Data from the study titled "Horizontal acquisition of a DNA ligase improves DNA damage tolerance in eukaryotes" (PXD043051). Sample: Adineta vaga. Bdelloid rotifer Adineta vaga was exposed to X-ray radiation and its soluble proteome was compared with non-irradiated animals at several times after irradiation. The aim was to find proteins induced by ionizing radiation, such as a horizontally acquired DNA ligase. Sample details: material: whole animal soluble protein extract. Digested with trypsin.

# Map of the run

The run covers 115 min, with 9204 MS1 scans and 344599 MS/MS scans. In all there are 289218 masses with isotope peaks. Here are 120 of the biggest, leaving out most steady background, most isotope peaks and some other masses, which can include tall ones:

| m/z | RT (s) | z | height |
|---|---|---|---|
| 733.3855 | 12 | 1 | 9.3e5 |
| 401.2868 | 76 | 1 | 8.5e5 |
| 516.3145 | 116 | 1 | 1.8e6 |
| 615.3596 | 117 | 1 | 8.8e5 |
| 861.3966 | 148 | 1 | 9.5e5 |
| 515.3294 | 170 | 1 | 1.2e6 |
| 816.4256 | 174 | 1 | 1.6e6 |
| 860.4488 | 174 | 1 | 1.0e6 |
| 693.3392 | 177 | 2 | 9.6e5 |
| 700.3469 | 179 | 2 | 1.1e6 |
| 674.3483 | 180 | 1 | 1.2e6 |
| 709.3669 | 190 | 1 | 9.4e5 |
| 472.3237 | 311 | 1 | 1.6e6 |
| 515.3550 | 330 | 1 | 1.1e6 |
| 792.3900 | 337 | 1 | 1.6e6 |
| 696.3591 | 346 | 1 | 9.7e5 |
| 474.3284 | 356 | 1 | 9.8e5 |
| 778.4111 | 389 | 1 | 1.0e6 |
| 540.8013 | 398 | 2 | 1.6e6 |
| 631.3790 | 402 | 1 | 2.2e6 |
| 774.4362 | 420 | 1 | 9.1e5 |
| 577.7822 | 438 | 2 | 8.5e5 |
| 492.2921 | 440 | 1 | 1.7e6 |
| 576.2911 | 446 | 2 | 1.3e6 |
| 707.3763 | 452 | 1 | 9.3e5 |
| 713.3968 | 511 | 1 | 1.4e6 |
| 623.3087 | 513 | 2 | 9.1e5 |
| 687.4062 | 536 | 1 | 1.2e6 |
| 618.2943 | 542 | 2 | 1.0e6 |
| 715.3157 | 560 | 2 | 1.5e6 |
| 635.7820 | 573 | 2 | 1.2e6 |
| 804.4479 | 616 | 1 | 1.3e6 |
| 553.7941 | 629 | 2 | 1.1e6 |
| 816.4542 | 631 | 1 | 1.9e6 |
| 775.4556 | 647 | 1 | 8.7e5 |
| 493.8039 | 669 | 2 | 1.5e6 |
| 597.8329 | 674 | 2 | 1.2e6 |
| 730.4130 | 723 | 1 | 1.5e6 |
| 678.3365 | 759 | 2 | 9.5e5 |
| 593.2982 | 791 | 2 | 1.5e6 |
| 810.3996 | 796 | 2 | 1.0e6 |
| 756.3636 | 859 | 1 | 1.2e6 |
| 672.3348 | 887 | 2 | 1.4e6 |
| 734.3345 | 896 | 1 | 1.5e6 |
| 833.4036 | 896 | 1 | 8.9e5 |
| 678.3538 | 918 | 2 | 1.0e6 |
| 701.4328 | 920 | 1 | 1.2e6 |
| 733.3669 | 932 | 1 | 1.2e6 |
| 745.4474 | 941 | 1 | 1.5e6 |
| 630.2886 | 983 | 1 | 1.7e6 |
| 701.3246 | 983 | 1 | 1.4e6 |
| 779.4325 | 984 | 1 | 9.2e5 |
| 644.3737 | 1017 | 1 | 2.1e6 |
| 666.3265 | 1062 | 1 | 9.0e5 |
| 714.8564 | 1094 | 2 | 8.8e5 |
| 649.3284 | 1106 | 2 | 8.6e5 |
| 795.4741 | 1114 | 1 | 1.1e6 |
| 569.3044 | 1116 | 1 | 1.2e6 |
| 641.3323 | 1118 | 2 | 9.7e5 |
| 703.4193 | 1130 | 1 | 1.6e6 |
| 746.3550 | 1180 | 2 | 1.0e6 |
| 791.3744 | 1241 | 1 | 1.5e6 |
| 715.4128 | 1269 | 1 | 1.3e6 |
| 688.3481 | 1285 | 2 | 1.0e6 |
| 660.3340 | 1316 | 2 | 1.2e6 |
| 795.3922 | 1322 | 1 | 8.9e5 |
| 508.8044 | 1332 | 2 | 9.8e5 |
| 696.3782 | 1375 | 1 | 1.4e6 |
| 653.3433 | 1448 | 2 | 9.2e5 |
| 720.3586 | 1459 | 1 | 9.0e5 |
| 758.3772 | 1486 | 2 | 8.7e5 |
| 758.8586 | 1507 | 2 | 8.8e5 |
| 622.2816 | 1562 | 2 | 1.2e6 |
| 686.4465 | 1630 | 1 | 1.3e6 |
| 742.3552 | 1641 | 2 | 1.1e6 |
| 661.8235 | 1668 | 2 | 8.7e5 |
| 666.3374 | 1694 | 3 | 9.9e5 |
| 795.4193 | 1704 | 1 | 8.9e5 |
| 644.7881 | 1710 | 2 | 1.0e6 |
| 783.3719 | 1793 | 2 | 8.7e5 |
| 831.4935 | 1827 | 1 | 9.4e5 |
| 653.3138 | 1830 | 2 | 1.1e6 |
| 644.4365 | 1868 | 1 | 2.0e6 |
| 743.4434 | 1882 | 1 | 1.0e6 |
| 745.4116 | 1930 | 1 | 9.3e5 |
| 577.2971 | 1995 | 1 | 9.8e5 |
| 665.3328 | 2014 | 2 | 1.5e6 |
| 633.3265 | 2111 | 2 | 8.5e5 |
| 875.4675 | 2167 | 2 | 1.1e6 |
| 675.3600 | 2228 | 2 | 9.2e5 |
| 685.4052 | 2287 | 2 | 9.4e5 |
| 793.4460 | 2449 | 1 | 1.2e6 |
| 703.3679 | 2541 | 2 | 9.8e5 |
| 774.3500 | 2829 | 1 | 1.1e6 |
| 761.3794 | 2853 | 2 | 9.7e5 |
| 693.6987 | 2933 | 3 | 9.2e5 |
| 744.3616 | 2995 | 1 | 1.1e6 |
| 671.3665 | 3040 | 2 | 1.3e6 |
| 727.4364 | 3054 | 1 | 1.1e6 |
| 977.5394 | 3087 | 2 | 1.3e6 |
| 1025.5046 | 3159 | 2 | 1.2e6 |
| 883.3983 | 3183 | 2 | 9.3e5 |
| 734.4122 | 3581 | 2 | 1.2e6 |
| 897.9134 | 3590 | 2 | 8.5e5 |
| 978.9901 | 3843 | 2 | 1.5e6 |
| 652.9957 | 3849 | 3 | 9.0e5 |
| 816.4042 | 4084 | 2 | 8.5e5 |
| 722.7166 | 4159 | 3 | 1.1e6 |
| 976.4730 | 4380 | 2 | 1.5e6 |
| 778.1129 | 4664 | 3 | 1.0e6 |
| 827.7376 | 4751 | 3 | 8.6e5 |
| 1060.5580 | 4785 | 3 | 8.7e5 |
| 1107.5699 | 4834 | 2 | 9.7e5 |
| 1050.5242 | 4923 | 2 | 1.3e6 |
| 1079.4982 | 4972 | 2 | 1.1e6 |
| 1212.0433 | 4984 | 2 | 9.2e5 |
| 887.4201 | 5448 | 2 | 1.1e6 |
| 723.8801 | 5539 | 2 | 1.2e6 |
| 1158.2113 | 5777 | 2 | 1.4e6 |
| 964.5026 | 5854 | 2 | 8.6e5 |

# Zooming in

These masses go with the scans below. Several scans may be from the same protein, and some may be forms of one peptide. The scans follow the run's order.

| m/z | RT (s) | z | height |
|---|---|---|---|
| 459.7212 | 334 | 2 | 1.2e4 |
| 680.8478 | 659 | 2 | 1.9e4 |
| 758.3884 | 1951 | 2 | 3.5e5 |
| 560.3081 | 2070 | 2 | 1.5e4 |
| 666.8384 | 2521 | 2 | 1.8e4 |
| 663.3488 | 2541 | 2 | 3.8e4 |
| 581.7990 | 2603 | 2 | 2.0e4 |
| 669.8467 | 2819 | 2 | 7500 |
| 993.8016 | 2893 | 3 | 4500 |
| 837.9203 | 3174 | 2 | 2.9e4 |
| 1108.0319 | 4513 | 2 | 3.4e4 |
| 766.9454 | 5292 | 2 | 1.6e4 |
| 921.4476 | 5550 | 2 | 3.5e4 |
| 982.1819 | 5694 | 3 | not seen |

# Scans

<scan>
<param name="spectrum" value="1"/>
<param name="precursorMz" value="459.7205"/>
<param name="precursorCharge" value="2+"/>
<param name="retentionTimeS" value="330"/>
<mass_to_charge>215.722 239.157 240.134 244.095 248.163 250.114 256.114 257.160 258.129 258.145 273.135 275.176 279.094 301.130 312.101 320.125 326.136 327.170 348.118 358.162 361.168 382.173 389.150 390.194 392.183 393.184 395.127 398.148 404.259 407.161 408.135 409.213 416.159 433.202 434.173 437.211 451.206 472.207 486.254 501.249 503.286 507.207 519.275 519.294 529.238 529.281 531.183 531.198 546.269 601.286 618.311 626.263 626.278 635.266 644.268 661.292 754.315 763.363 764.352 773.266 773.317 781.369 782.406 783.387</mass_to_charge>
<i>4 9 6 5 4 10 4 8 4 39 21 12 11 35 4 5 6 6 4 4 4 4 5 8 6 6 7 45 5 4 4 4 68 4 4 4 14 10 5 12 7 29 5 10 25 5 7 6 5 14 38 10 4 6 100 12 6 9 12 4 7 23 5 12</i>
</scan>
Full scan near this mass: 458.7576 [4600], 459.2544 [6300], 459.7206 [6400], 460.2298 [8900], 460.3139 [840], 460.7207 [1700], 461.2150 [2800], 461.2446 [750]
Labelled peaks:
275.176	y2+
390.194	y3+
503.286	y4+
618.311	y5+
781.369	y6+
301.130	b2+
416.159	b3+
529.238	b4+
644.268	b5+
257.160	y2-H2O+
258.145	y2-NH3+
486.254	y4-NH3+
601.286	y5-NH3+
763.363	y6-H2O+
764.352	y6-NH3+
398.148	b3-H2O+
256.114	b4-H2O++
626.263	b5-H2O+
754.315	b6-H2O+
273.135	a2+
501.249	a4+
451.206	prec-NH3++
244.095	internal DQ
392.183	internal YDL
472.207	internal DLDQ
507.207	internal YDLD
Candidate: HYDLDQK (prob. 0.98)
Source protein: Uncharacterized protein (EDS130_LOCUS27097, A0A814YVM8, Adineta ricciae)

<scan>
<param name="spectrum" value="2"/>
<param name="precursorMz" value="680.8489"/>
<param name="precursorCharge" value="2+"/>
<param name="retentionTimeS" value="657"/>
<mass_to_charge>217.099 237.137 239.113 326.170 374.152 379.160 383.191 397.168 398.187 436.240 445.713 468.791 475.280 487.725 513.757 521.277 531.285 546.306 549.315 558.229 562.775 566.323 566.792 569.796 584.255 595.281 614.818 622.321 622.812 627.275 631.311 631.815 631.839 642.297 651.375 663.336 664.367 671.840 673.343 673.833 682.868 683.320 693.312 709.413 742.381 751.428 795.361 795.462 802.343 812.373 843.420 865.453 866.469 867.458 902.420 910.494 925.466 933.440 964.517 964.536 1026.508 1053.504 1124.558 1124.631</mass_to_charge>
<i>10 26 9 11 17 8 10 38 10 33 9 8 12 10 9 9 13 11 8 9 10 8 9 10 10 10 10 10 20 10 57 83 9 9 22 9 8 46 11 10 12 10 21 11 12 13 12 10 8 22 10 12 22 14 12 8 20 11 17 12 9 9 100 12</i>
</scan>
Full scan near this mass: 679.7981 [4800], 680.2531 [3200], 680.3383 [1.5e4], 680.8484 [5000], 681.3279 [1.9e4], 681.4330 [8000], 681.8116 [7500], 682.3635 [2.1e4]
Labelled peaks:
436.240	y4+
549.315	y5+
751.428	y7+
865.453	y8+
964.536	y9+
1124.558	y10+
562.775	y10++
631.311	y11++
237.137	b2+
397.168	b3+
812.373	b7+
925.466	b8+
1026.508	b9+
513.757	b9++
622.321	y11-H2O++
622.812	y11-NH3++
379.160	b3-H2O+
693.312	b6-H2O+
795.361	b7-NH3+
671.840	prec-H2O++
374.152	internal C[+57.0215]VN
631.815	y11++ iso1
Candidate: VHC[+57.0215]VNTTITSTK (prob. 0.99)
Source protein: Uncharacterized protein (EDS130_LOCUS27097, A0A814YVM8, Adineta ricciae)

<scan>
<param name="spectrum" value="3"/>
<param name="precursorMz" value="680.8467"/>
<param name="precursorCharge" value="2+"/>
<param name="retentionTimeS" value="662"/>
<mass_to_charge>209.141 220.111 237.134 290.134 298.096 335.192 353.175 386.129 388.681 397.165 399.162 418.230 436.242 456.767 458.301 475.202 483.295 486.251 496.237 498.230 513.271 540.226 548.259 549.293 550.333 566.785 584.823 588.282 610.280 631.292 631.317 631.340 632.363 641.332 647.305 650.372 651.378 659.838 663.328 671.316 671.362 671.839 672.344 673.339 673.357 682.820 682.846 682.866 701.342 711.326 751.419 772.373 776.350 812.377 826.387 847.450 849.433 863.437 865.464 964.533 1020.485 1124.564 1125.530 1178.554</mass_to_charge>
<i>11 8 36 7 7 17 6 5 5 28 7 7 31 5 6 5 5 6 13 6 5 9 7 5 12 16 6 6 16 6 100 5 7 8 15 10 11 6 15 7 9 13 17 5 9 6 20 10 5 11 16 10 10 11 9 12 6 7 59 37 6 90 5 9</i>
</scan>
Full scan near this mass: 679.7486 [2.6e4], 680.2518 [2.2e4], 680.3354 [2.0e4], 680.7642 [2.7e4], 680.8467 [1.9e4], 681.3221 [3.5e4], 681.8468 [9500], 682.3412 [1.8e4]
Same precursor as scan 2 and at about the same time. Recurring here: scan 2's b3+, b7+, y4+, y7+, y8+, y9+, y10+ and y11++.
Labelled peaks:
335.192	y3+
436.242	y4+
650.372	y6+
751.419	y7+
865.464	y8+
964.533	y9+
1124.564	y10+
631.317	y11++
237.134	b2+
397.165	b3+
496.237	b4+
610.280	b5+
711.326	b6+
812.377	b7+
418.230	y4-H2O+
632.363	y6-H2O+
847.450	y8-H2O+
548.259	b10-H2O++
209.141	a2+
671.839	prec-H2O++
672.344	prec-NH3++
290.134	internal TST
298.096	internal HC[+57.0215]
Candidate: VHC[+57.0215]VNTTITSTK (prob. 0.99)
Source protein: Uncharacterized protein (EDS130_LOCUS27097, A0A814YVM8, Adineta ricciae)

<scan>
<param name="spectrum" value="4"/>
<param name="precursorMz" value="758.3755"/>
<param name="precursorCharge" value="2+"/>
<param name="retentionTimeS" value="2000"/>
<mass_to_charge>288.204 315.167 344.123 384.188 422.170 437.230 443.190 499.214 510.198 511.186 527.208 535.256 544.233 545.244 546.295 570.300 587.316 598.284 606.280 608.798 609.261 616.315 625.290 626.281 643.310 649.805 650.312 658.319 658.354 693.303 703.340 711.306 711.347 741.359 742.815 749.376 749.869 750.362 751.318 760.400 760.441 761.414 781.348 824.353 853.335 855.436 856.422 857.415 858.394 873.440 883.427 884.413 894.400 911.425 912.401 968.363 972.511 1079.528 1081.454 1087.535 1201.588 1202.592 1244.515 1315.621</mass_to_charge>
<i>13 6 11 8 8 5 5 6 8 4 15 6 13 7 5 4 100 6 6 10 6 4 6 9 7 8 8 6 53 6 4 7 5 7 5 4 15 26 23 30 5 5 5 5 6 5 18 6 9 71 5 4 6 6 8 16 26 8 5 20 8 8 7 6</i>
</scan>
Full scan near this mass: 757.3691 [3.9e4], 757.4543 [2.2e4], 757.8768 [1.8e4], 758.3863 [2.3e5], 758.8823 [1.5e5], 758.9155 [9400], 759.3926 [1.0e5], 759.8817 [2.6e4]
Labelled peaks:
288.204	y2+
587.316	y5+
658.354	y6+
873.440	y8+
437.230	y8++
972.511	y9+
1087.535	y10+
1201.588	y11+
1315.621	y12+
658.319	y12++
315.167	b3+
544.233	b5+
643.310	b6+
858.394	b8+
855.436	y8-H2O+
856.422	y8-NH3+
649.805	y12-NH3++
527.208	b5-NH3+
625.290	b6-H2O+
626.281	b6-NH3+
911.425	b9-H2O+
912.401	b9-NH3+
749.376	prec-H2O++
749.869	prec-NH3++
344.123	internal NND
384.188	internal NTAP
443.190	internal NNDV
650.312	y12-NH3++ iso1
1202.592	y11+ iso1
Candidate: SLNNDVNTAPSDLR (prob. 0.99)
Source protein: Uncharacterized protein (EDS130_LOCUS27097, A0A814YVM8, Adineta ricciae)

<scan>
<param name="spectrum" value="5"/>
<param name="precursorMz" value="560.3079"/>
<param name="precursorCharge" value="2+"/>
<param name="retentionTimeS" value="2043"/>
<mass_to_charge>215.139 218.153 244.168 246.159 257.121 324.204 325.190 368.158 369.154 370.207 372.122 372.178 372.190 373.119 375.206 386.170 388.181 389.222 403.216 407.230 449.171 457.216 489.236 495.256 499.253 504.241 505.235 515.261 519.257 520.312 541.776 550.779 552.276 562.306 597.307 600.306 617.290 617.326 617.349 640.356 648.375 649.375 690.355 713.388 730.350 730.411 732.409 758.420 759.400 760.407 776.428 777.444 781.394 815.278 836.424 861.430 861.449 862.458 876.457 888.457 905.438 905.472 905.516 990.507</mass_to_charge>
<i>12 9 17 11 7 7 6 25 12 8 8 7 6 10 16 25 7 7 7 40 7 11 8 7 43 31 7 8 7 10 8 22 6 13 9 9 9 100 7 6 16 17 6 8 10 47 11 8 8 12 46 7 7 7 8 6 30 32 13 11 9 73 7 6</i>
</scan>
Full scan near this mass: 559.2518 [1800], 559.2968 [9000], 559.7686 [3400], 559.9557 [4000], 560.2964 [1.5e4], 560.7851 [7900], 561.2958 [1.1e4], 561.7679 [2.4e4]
Labelled peaks:
244.168	y2+
407.230	y3+
520.312	y4+
648.375	y5+
776.428	y6+
905.472	y7+
215.139	b2+
600.306	b5+
713.388	b6+
876.457	b7+
389.222	y3-H2O+
759.400	y6-NH3+
888.457	y7-NH3+
368.158	internal EQQ-H2O
370.207	internal QQL
386.170	internal EQQ
499.253	internal LEQQ
Candidate: TLEQQLYPK (prob. 0.99)
Source protein: Uncharacterized protein (EDS130_LOCUS27097, A0A814YVM8, Adineta ricciae)

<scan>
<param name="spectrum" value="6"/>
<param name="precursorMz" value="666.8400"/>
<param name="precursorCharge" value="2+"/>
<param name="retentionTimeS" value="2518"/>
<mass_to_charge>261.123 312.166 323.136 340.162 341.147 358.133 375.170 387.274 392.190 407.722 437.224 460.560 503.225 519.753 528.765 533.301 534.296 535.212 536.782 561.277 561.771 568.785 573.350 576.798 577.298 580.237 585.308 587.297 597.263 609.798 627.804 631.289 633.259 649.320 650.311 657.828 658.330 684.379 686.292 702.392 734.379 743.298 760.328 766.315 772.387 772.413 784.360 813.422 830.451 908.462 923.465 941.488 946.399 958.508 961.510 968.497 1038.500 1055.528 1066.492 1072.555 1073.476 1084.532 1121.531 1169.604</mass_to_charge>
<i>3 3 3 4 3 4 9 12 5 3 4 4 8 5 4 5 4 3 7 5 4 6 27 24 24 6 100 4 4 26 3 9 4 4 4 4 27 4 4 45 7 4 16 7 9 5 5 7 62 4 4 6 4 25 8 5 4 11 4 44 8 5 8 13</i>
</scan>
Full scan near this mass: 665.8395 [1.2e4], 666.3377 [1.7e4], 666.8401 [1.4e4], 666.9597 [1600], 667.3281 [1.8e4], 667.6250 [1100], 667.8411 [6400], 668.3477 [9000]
Labelled peaks:
387.274	y3+
573.350	y4+
702.392	y5+
830.451	y6+
958.508	y7+
1072.555	y8+
536.782	y8++
1169.604	y9+
585.308	y9++
261.123	b2+
375.170	b3+
503.225	b4+
631.289	b5+
760.328	b6+
946.399	b7+
684.379	y5-H2O+
813.422	y6-NH3+
941.488	y7-NH3+
1055.528	y8-NH3+
576.798	y9-NH3++
743.298	b6-NH3+
657.828	prec-H2O++
658.330	prec-NH3++
340.162	internal PNQ
597.263	internal PNQQE
577.298	y9-NH3++ iso1
Candidate: YPNQQEWIVR (prob. 0.99)
Source protein: a variant or close relative of Uncharacterized protein (EDS130_LOCUS27097, A0A814YVM8, Adineta ricciae)

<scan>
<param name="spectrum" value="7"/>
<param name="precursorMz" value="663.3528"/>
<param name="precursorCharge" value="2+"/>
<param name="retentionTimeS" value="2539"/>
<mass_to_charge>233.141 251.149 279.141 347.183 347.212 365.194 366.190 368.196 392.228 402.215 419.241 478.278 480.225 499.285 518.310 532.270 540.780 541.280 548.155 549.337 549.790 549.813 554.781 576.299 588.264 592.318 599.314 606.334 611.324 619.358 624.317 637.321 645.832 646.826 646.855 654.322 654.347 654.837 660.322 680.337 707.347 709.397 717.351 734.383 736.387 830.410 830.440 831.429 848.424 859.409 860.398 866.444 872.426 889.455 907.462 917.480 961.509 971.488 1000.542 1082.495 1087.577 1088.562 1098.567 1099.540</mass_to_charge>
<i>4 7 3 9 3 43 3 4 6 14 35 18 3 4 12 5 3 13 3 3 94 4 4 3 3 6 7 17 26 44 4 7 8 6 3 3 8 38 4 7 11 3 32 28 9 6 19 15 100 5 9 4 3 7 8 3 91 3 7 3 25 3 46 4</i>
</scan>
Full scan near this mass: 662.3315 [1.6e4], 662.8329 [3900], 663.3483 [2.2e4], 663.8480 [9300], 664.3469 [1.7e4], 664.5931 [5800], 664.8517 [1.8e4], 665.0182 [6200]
Labelled peaks:
419.241	y3+
518.310	y4+
619.358	y5+
734.383	y6+
848.424	y7+
961.509	y8+
1098.567	y9+
549.790	y9++
606.334	y10++
365.194	b3+
478.278	b4+
592.318	b5+
707.347	b6+
907.462	b8+
576.299	b10++
402.215	y3-NH3+
717.351	y6-NH3+
830.410	y7-H2O+
540.780	y9-H2O++
541.280	y9-NH3++
347.183	b3-H2O+
889.455	b8-H2O+
654.347	prec-H2O++
654.837	prec-NH3++
251.149	internal IH
Candidate: NIHLNDTVPFR (prob. 0.99)
Source protein: Uncharacterized protein (EDS130_LOCUS27097, A0A814YVM8, Adineta ricciae)

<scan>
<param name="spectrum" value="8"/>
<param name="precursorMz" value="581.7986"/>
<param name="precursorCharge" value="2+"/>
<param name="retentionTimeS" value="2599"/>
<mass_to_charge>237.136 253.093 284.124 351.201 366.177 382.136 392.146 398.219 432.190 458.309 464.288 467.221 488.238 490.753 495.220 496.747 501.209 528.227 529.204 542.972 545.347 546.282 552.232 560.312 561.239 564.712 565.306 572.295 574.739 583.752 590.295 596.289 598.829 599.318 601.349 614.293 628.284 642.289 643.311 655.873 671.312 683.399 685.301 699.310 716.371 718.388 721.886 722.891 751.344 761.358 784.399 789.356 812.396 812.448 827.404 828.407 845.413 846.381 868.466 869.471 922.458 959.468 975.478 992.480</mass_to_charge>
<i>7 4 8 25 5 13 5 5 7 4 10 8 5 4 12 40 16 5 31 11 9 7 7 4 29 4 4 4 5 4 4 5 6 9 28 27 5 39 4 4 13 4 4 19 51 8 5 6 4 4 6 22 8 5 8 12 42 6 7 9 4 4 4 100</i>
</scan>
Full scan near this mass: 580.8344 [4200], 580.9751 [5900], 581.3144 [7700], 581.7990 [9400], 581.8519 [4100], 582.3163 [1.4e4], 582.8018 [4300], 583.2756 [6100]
Labelled peaks:
351.201	y3+
464.288	y4+
601.349	y5+
716.371	y6+
845.413	y7+
992.480	y8+
496.747	y8++
546.282	y9++
699.310	b6+
812.396	b7+
959.468	b8+
827.404	y7-H2O+
488.238	y8-NH3++
671.312	a6+
784.399	a7+
253.093	internal DH
366.177	internal DHI
382.136	internal EDH
392.146	internal FED
398.219	internal HIF
495.220	internal EDHI
529.204	internal FEDH
Candidate: AVFEDHIFGK (prob. 0.99)
Source protein: Uncharacterized protein (EDS130_LOCUS27097, A0A814YVM8, Adineta ricciae)

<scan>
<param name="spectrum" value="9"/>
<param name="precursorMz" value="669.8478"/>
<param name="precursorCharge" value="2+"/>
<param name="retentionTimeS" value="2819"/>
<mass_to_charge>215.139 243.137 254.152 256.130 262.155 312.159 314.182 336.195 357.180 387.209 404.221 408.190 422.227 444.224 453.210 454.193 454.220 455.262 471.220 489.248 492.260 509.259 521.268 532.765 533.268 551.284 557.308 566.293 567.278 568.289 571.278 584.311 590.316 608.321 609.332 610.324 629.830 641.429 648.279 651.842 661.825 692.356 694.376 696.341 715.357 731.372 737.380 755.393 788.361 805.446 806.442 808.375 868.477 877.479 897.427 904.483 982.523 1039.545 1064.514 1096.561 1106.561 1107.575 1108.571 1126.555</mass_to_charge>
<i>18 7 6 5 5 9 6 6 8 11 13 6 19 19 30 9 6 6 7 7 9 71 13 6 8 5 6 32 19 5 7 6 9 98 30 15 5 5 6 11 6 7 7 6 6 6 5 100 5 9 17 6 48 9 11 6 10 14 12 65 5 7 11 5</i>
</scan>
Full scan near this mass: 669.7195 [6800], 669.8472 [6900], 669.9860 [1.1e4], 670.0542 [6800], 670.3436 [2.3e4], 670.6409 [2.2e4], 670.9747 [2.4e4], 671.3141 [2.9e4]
Labelled peaks:
422.227	y4+
509.259	y5+
608.321	y6+
755.393	y7+
868.477	y8+
982.523	y9+
1039.545	y10+
1096.561	y11+
243.137	b2+
357.180	b4+
471.220	b5+
584.311	b6+
731.372	b7+
404.221	y4-H2O+
590.316	y6-H2O+
737.380	y7-H2O+
453.210	b5-H2O+
454.193	b5-NH3+
566.293	b6-H2O+
567.278	b6-NH3+
215.139	a2+
Candidate: ELGGNLFVSSSTK (prob. 0.99)
Source protein: Uncharacterized protein (EDS130_LOCUS27097, A0A814YVM8, Adineta ricciae)

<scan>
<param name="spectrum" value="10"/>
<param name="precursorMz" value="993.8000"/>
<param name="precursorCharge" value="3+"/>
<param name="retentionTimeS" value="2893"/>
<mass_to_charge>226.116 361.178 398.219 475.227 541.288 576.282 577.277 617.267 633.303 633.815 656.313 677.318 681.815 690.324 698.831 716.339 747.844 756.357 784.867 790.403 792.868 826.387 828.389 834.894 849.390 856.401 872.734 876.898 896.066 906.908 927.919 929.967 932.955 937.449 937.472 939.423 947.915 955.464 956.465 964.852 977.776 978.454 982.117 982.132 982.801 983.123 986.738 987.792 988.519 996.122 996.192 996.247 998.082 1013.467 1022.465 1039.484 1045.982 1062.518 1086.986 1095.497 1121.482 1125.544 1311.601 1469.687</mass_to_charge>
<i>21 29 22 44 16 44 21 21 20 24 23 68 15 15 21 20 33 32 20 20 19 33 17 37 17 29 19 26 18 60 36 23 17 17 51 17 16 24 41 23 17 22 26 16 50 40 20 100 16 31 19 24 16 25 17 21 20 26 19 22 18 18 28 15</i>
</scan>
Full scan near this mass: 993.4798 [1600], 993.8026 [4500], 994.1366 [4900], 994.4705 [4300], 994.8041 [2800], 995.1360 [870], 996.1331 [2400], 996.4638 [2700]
Labelled peaks:
361.178	y3+
1125.544	y10+
1311.601	y12+
656.313	y12++
1469.687	y14+
849.390	y16++
1062.518	y20++
398.219	b3+
856.401	b7+
955.464	b8+
698.831	b12++
834.894	b15++
927.919	b17++
978.454	b18++
937.449	b8-H2O+
576.282	b10-NH3++
633.303	b11-NH3++
690.324	b12-NH3++
826.387	b15-NH3++
987.792	prec-H2O+++
Candidate: IFHNQTDVNVNNNGTGETNFITTSGER (prob. 0.90)
Source protein: Uncharacterized protein (EDS130_LOCUS27097, A0A814YVM8, Adineta ricciae)

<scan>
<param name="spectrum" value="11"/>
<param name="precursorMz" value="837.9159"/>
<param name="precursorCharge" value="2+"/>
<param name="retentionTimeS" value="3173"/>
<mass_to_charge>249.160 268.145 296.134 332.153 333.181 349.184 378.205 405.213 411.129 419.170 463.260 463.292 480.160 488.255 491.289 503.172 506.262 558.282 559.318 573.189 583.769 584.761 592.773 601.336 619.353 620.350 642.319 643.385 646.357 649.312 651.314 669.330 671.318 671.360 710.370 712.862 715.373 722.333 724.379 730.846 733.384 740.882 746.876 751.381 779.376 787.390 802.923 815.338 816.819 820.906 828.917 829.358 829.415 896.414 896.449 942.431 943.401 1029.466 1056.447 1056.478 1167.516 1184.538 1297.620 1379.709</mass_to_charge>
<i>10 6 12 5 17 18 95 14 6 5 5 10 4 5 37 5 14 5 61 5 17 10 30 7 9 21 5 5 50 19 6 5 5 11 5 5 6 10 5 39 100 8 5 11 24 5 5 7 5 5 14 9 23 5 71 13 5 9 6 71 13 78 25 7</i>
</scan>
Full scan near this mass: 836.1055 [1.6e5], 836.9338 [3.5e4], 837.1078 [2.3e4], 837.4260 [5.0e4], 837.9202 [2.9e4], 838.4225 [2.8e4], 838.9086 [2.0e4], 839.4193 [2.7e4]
Labelled peaks:
349.184	y3+
559.318	y5+
646.357	y6+
733.384	y7+
896.449	y8+
1056.478	y9+
1184.538	y10+
592.773	y10++
1297.620	y11+
649.312	y11++
730.846	y12++
787.390	y13++
378.205	b3+
491.289	b4+
619.353	b5+
779.376	b6+
942.431	b7+
1029.466	b8+
332.153	y3-NH3+
715.373	y7-H2O+
1167.516	y10-NH3+
583.769	y10-H2O++
722.333	y12-NH3++
601.336	b5-H2O+
463.292	a4+
751.381	a6+
828.917	prec-H2O++
405.213	internal YIQ
829.415	prec-H2O++ iso1
Candidate: TLYIQC[+57.0215]YSSPISSR (prob. 0.99)
Source protein: Uncharacterized protein (EDS130_LOCUS27097, A0A814YVM8, Adineta ricciae)

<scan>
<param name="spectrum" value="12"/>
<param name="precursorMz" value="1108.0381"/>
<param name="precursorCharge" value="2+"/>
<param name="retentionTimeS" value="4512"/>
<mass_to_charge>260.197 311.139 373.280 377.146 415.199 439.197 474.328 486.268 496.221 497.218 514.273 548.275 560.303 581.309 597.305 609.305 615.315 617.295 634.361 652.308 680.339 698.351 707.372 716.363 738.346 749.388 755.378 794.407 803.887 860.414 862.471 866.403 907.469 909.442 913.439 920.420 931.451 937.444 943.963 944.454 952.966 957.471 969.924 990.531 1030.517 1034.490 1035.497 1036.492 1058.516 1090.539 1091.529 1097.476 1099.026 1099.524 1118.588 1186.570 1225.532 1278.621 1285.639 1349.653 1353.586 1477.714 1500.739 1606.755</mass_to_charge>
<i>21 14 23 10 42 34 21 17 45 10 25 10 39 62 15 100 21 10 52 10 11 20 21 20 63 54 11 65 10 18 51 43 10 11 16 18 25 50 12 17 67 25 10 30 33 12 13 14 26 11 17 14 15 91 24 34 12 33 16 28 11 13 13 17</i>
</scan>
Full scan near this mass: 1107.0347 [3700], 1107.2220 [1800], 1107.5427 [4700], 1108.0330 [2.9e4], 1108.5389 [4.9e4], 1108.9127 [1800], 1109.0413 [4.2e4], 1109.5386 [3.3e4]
Labelled peaks:
260.197	y2+
373.280	y3+
474.328	y4+
634.361	y5+
749.388	y6+
862.471	y7+
990.531	y8+
1118.588	y9+
1278.621	y10+
1349.653	y11+
1477.714	y12+
1606.755	y13+
803.887	y13++
860.414	y14++
952.966	y16++
1034.490	y17++
311.139	b2+
439.197	b3+
496.221	b4+
609.305	b5+
738.346	b6+
866.403	b7+
937.444	b8+
1097.476	b9+
1225.532	b10+
1353.586	b11+
943.963	y16-H2O++
944.454	y16-NH3++
920.420	b8-NH3+
581.309	a5+
909.442	a8+
1099.026	prec-H2O++
1099.524	prec-NH3++
Candidate: FYQGIEQAC[+57.0215]QQLDC[+57.0215]TLLK (prob. 0.99)
Source protein: Uncharacterized protein (EDS130_LOCUS27097, A0A814YVM8, Adineta ricciae)

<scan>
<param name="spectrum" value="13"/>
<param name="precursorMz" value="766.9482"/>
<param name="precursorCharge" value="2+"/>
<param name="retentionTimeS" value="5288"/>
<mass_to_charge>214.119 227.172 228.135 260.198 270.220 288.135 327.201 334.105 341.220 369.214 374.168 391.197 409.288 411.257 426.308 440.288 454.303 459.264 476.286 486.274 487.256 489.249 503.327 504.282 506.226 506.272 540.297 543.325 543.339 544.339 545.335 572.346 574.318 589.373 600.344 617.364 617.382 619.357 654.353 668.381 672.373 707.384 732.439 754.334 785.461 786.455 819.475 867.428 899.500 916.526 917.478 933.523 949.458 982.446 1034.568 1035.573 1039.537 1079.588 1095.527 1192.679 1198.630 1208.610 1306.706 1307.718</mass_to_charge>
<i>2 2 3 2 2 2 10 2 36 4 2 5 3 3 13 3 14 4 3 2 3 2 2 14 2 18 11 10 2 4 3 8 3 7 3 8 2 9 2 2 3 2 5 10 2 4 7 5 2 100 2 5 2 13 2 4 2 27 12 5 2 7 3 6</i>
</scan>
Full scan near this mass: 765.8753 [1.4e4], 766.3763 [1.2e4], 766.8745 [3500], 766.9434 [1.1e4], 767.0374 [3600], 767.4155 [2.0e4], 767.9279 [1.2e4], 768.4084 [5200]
Labelled peaks:
506.272	y4+
619.357	y5+
732.439	y6+
819.475	y7+
916.526	y8+
1079.588	y9+
540.297	y9++
1192.679	y10+
1306.706	y11+
227.172	b2+
341.220	b3+
454.303	b4+
617.364	b5+
489.249	y4-NH3+
899.500	y8-NH3+
600.344	b5-NH3+
426.308	a4+
589.373	a5+
228.135	internal LN
391.197	internal NIY
411.257	internal PSLL
504.282	internal LNIY
Candidate: LLNIYPSLLPSFR (prob. 0.99)
Source protein: a variant or close relative of Uncharacterized protein (EDS130_LOCUS27097, A0A814YVM8, Adineta ricciae)
Further peaks fit a co-eluting peptide: NVILIDLFTSDER, charge 2, m/z 767.91; its peaks: b2+ 214.119, b3+ 327.201, b4+ 440.288, y6+ 754.334, y8+ 982.446, y9+ 1095.527, y10+ 1208.610

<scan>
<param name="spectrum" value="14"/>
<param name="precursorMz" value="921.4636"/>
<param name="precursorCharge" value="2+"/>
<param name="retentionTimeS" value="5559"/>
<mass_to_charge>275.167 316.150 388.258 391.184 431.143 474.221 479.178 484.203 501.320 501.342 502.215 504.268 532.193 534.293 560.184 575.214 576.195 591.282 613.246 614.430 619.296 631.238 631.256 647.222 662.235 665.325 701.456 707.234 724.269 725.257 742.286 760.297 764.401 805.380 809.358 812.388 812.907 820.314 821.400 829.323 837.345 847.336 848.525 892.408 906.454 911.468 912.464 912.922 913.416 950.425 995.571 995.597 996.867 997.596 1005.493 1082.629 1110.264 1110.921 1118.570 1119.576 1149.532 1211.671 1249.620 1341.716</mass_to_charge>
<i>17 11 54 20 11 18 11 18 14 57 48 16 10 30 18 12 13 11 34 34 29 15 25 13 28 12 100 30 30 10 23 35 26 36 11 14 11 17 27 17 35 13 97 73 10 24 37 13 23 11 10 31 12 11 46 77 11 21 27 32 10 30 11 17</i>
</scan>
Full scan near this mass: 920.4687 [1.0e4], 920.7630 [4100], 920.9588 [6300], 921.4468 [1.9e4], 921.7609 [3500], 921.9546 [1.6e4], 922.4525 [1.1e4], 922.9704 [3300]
Labelled peaks:
275.167	y2+
388.258	y3+
501.342	y4+
614.430	y5+
701.456	y6+
848.525	y7+
995.597	y8+
1082.629	y9+
1211.671	y10+
821.400	y14++
316.150	b3+
502.215	b5+
631.256	b6+
760.297	b7+
847.336	b8+
812.388	y14-H2O++
484.203	b5-H2O+
613.246	b6-H2O+
742.286	b7-H2O+
829.323	b8-H2O+
474.221	a5+
912.464	prec-H2O++
431.143	internal DGEE
Candidate: TVDGEEESFFSLLLQK (prob. 0.99)
Source protein: a variant or close relative of Uncharacterized protein (EDS130_LOCUS27097, A0A814YVM8, Adineta ricciae)
Further peaks fit a co-eluting peptide: DEFANM[+15.9949]LISWDIDEK, charge 2, m/z 921.42; its peaks: y3+ 391.184, y4+ 504.268, y5+ 619.296, b7+ 837.345, y7+ 892.408, b8+ 950.425, y8+ 1005.493, y9+ 1118.570

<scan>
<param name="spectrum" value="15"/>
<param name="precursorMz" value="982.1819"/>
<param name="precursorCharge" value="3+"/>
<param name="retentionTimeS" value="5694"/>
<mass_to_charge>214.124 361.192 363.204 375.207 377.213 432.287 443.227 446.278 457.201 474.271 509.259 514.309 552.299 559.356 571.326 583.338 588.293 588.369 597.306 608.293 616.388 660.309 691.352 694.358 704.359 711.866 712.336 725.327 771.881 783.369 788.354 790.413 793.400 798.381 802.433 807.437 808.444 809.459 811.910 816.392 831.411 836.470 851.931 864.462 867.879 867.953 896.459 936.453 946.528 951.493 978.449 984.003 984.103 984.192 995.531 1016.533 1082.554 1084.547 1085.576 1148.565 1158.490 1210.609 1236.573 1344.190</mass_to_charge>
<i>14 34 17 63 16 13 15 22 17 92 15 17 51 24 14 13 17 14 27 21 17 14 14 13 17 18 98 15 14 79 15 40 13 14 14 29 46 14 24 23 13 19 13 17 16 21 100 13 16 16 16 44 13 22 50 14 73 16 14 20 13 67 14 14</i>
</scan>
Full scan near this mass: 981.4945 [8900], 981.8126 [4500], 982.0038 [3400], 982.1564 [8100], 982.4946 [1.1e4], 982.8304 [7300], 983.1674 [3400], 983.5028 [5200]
Labelled peaks:
552.299	y4+
712.336	y5+
783.369	y6+
896.459	y7+
995.531	y8+
1082.554	y9+
1210.609	y10+
375.207	b3+
474.271	b4+
807.437	b7+
864.462	b8+
951.493	b9+
597.306	y10-NH3++
790.413	b7-NH3+
446.278	a4+
836.470	a8+
457.201	internal QEAQ
Candidate: IFNVLGYGSTLQEAQIQSVLAC[+57.0215]EYIK (prob. 0.90)
Source protein: Uncharacterized protein (EDS130_LOCUS27097, A0A814YVM8, Adineta ricciae)

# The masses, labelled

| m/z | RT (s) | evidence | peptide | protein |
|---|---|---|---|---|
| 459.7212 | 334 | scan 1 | HYDLDQK | Uncharacterized protein (A0A814YVM8) |
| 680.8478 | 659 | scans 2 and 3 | VHC[+57.0215]VNTTITSTK | Uncharacterized protein (A0A814YVM8) |
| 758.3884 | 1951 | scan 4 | SLNNDVNTAPSDLR | Uncharacterized protein (A0A814YVM8) |
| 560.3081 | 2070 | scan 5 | TLEQQLYPK | Uncharacterized protein (A0A814YVM8) |
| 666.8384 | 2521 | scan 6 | YPNQQEWIVR | a variant or close relative of Uncharacterized protein (A0A814YVM8) |
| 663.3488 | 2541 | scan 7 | NIHLNDTVPFR | Uncharacterized protein (A0A814YVM8) |
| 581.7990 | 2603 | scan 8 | AVFEDHIFGK | Uncharacterized protein (A0A814YVM8) |
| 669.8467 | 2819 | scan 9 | ELGGNLFVSSSTK | Uncharacterized protein (A0A814YVM8) |
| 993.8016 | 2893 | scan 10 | IFHNQTDVNVNNNGTGETNFITTSGER | Uncharacterized protein (A0A814YVM8) |
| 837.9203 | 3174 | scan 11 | TLYIQC[+57.0215]YSSPISSR | Uncharacterized protein (A0A814YVM8) |
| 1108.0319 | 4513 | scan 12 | FYQGIEQAC[+57.0215]QQLDC[+57.0215]TLLK | Uncharacterized protein (A0A814YVM8) |
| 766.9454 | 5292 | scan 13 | LLNIYPSLLPSFR | a variant or close relative of Uncharacterized protein (A0A814YVM8) |
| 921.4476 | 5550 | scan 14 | TVDGEEESFFSLLLQK | a variant or close relative of Uncharacterized protein (A0A814YVM8) |
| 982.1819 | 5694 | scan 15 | IFNVLGYGSTLQEAQIQSVLAC[+57.0215]EYIK | Uncharacterized protein (A0A814YVM8) |

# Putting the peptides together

- Scans 1, 2, 3, 4, 5, 6, 7, 8, 9, 10, 11, 12, 13, 14 and 15: 14 peptides of Uncharacterized protein (EDS130_LOCUS27097, A0A814YVM8, Adineta ricciae) or of its close relatives.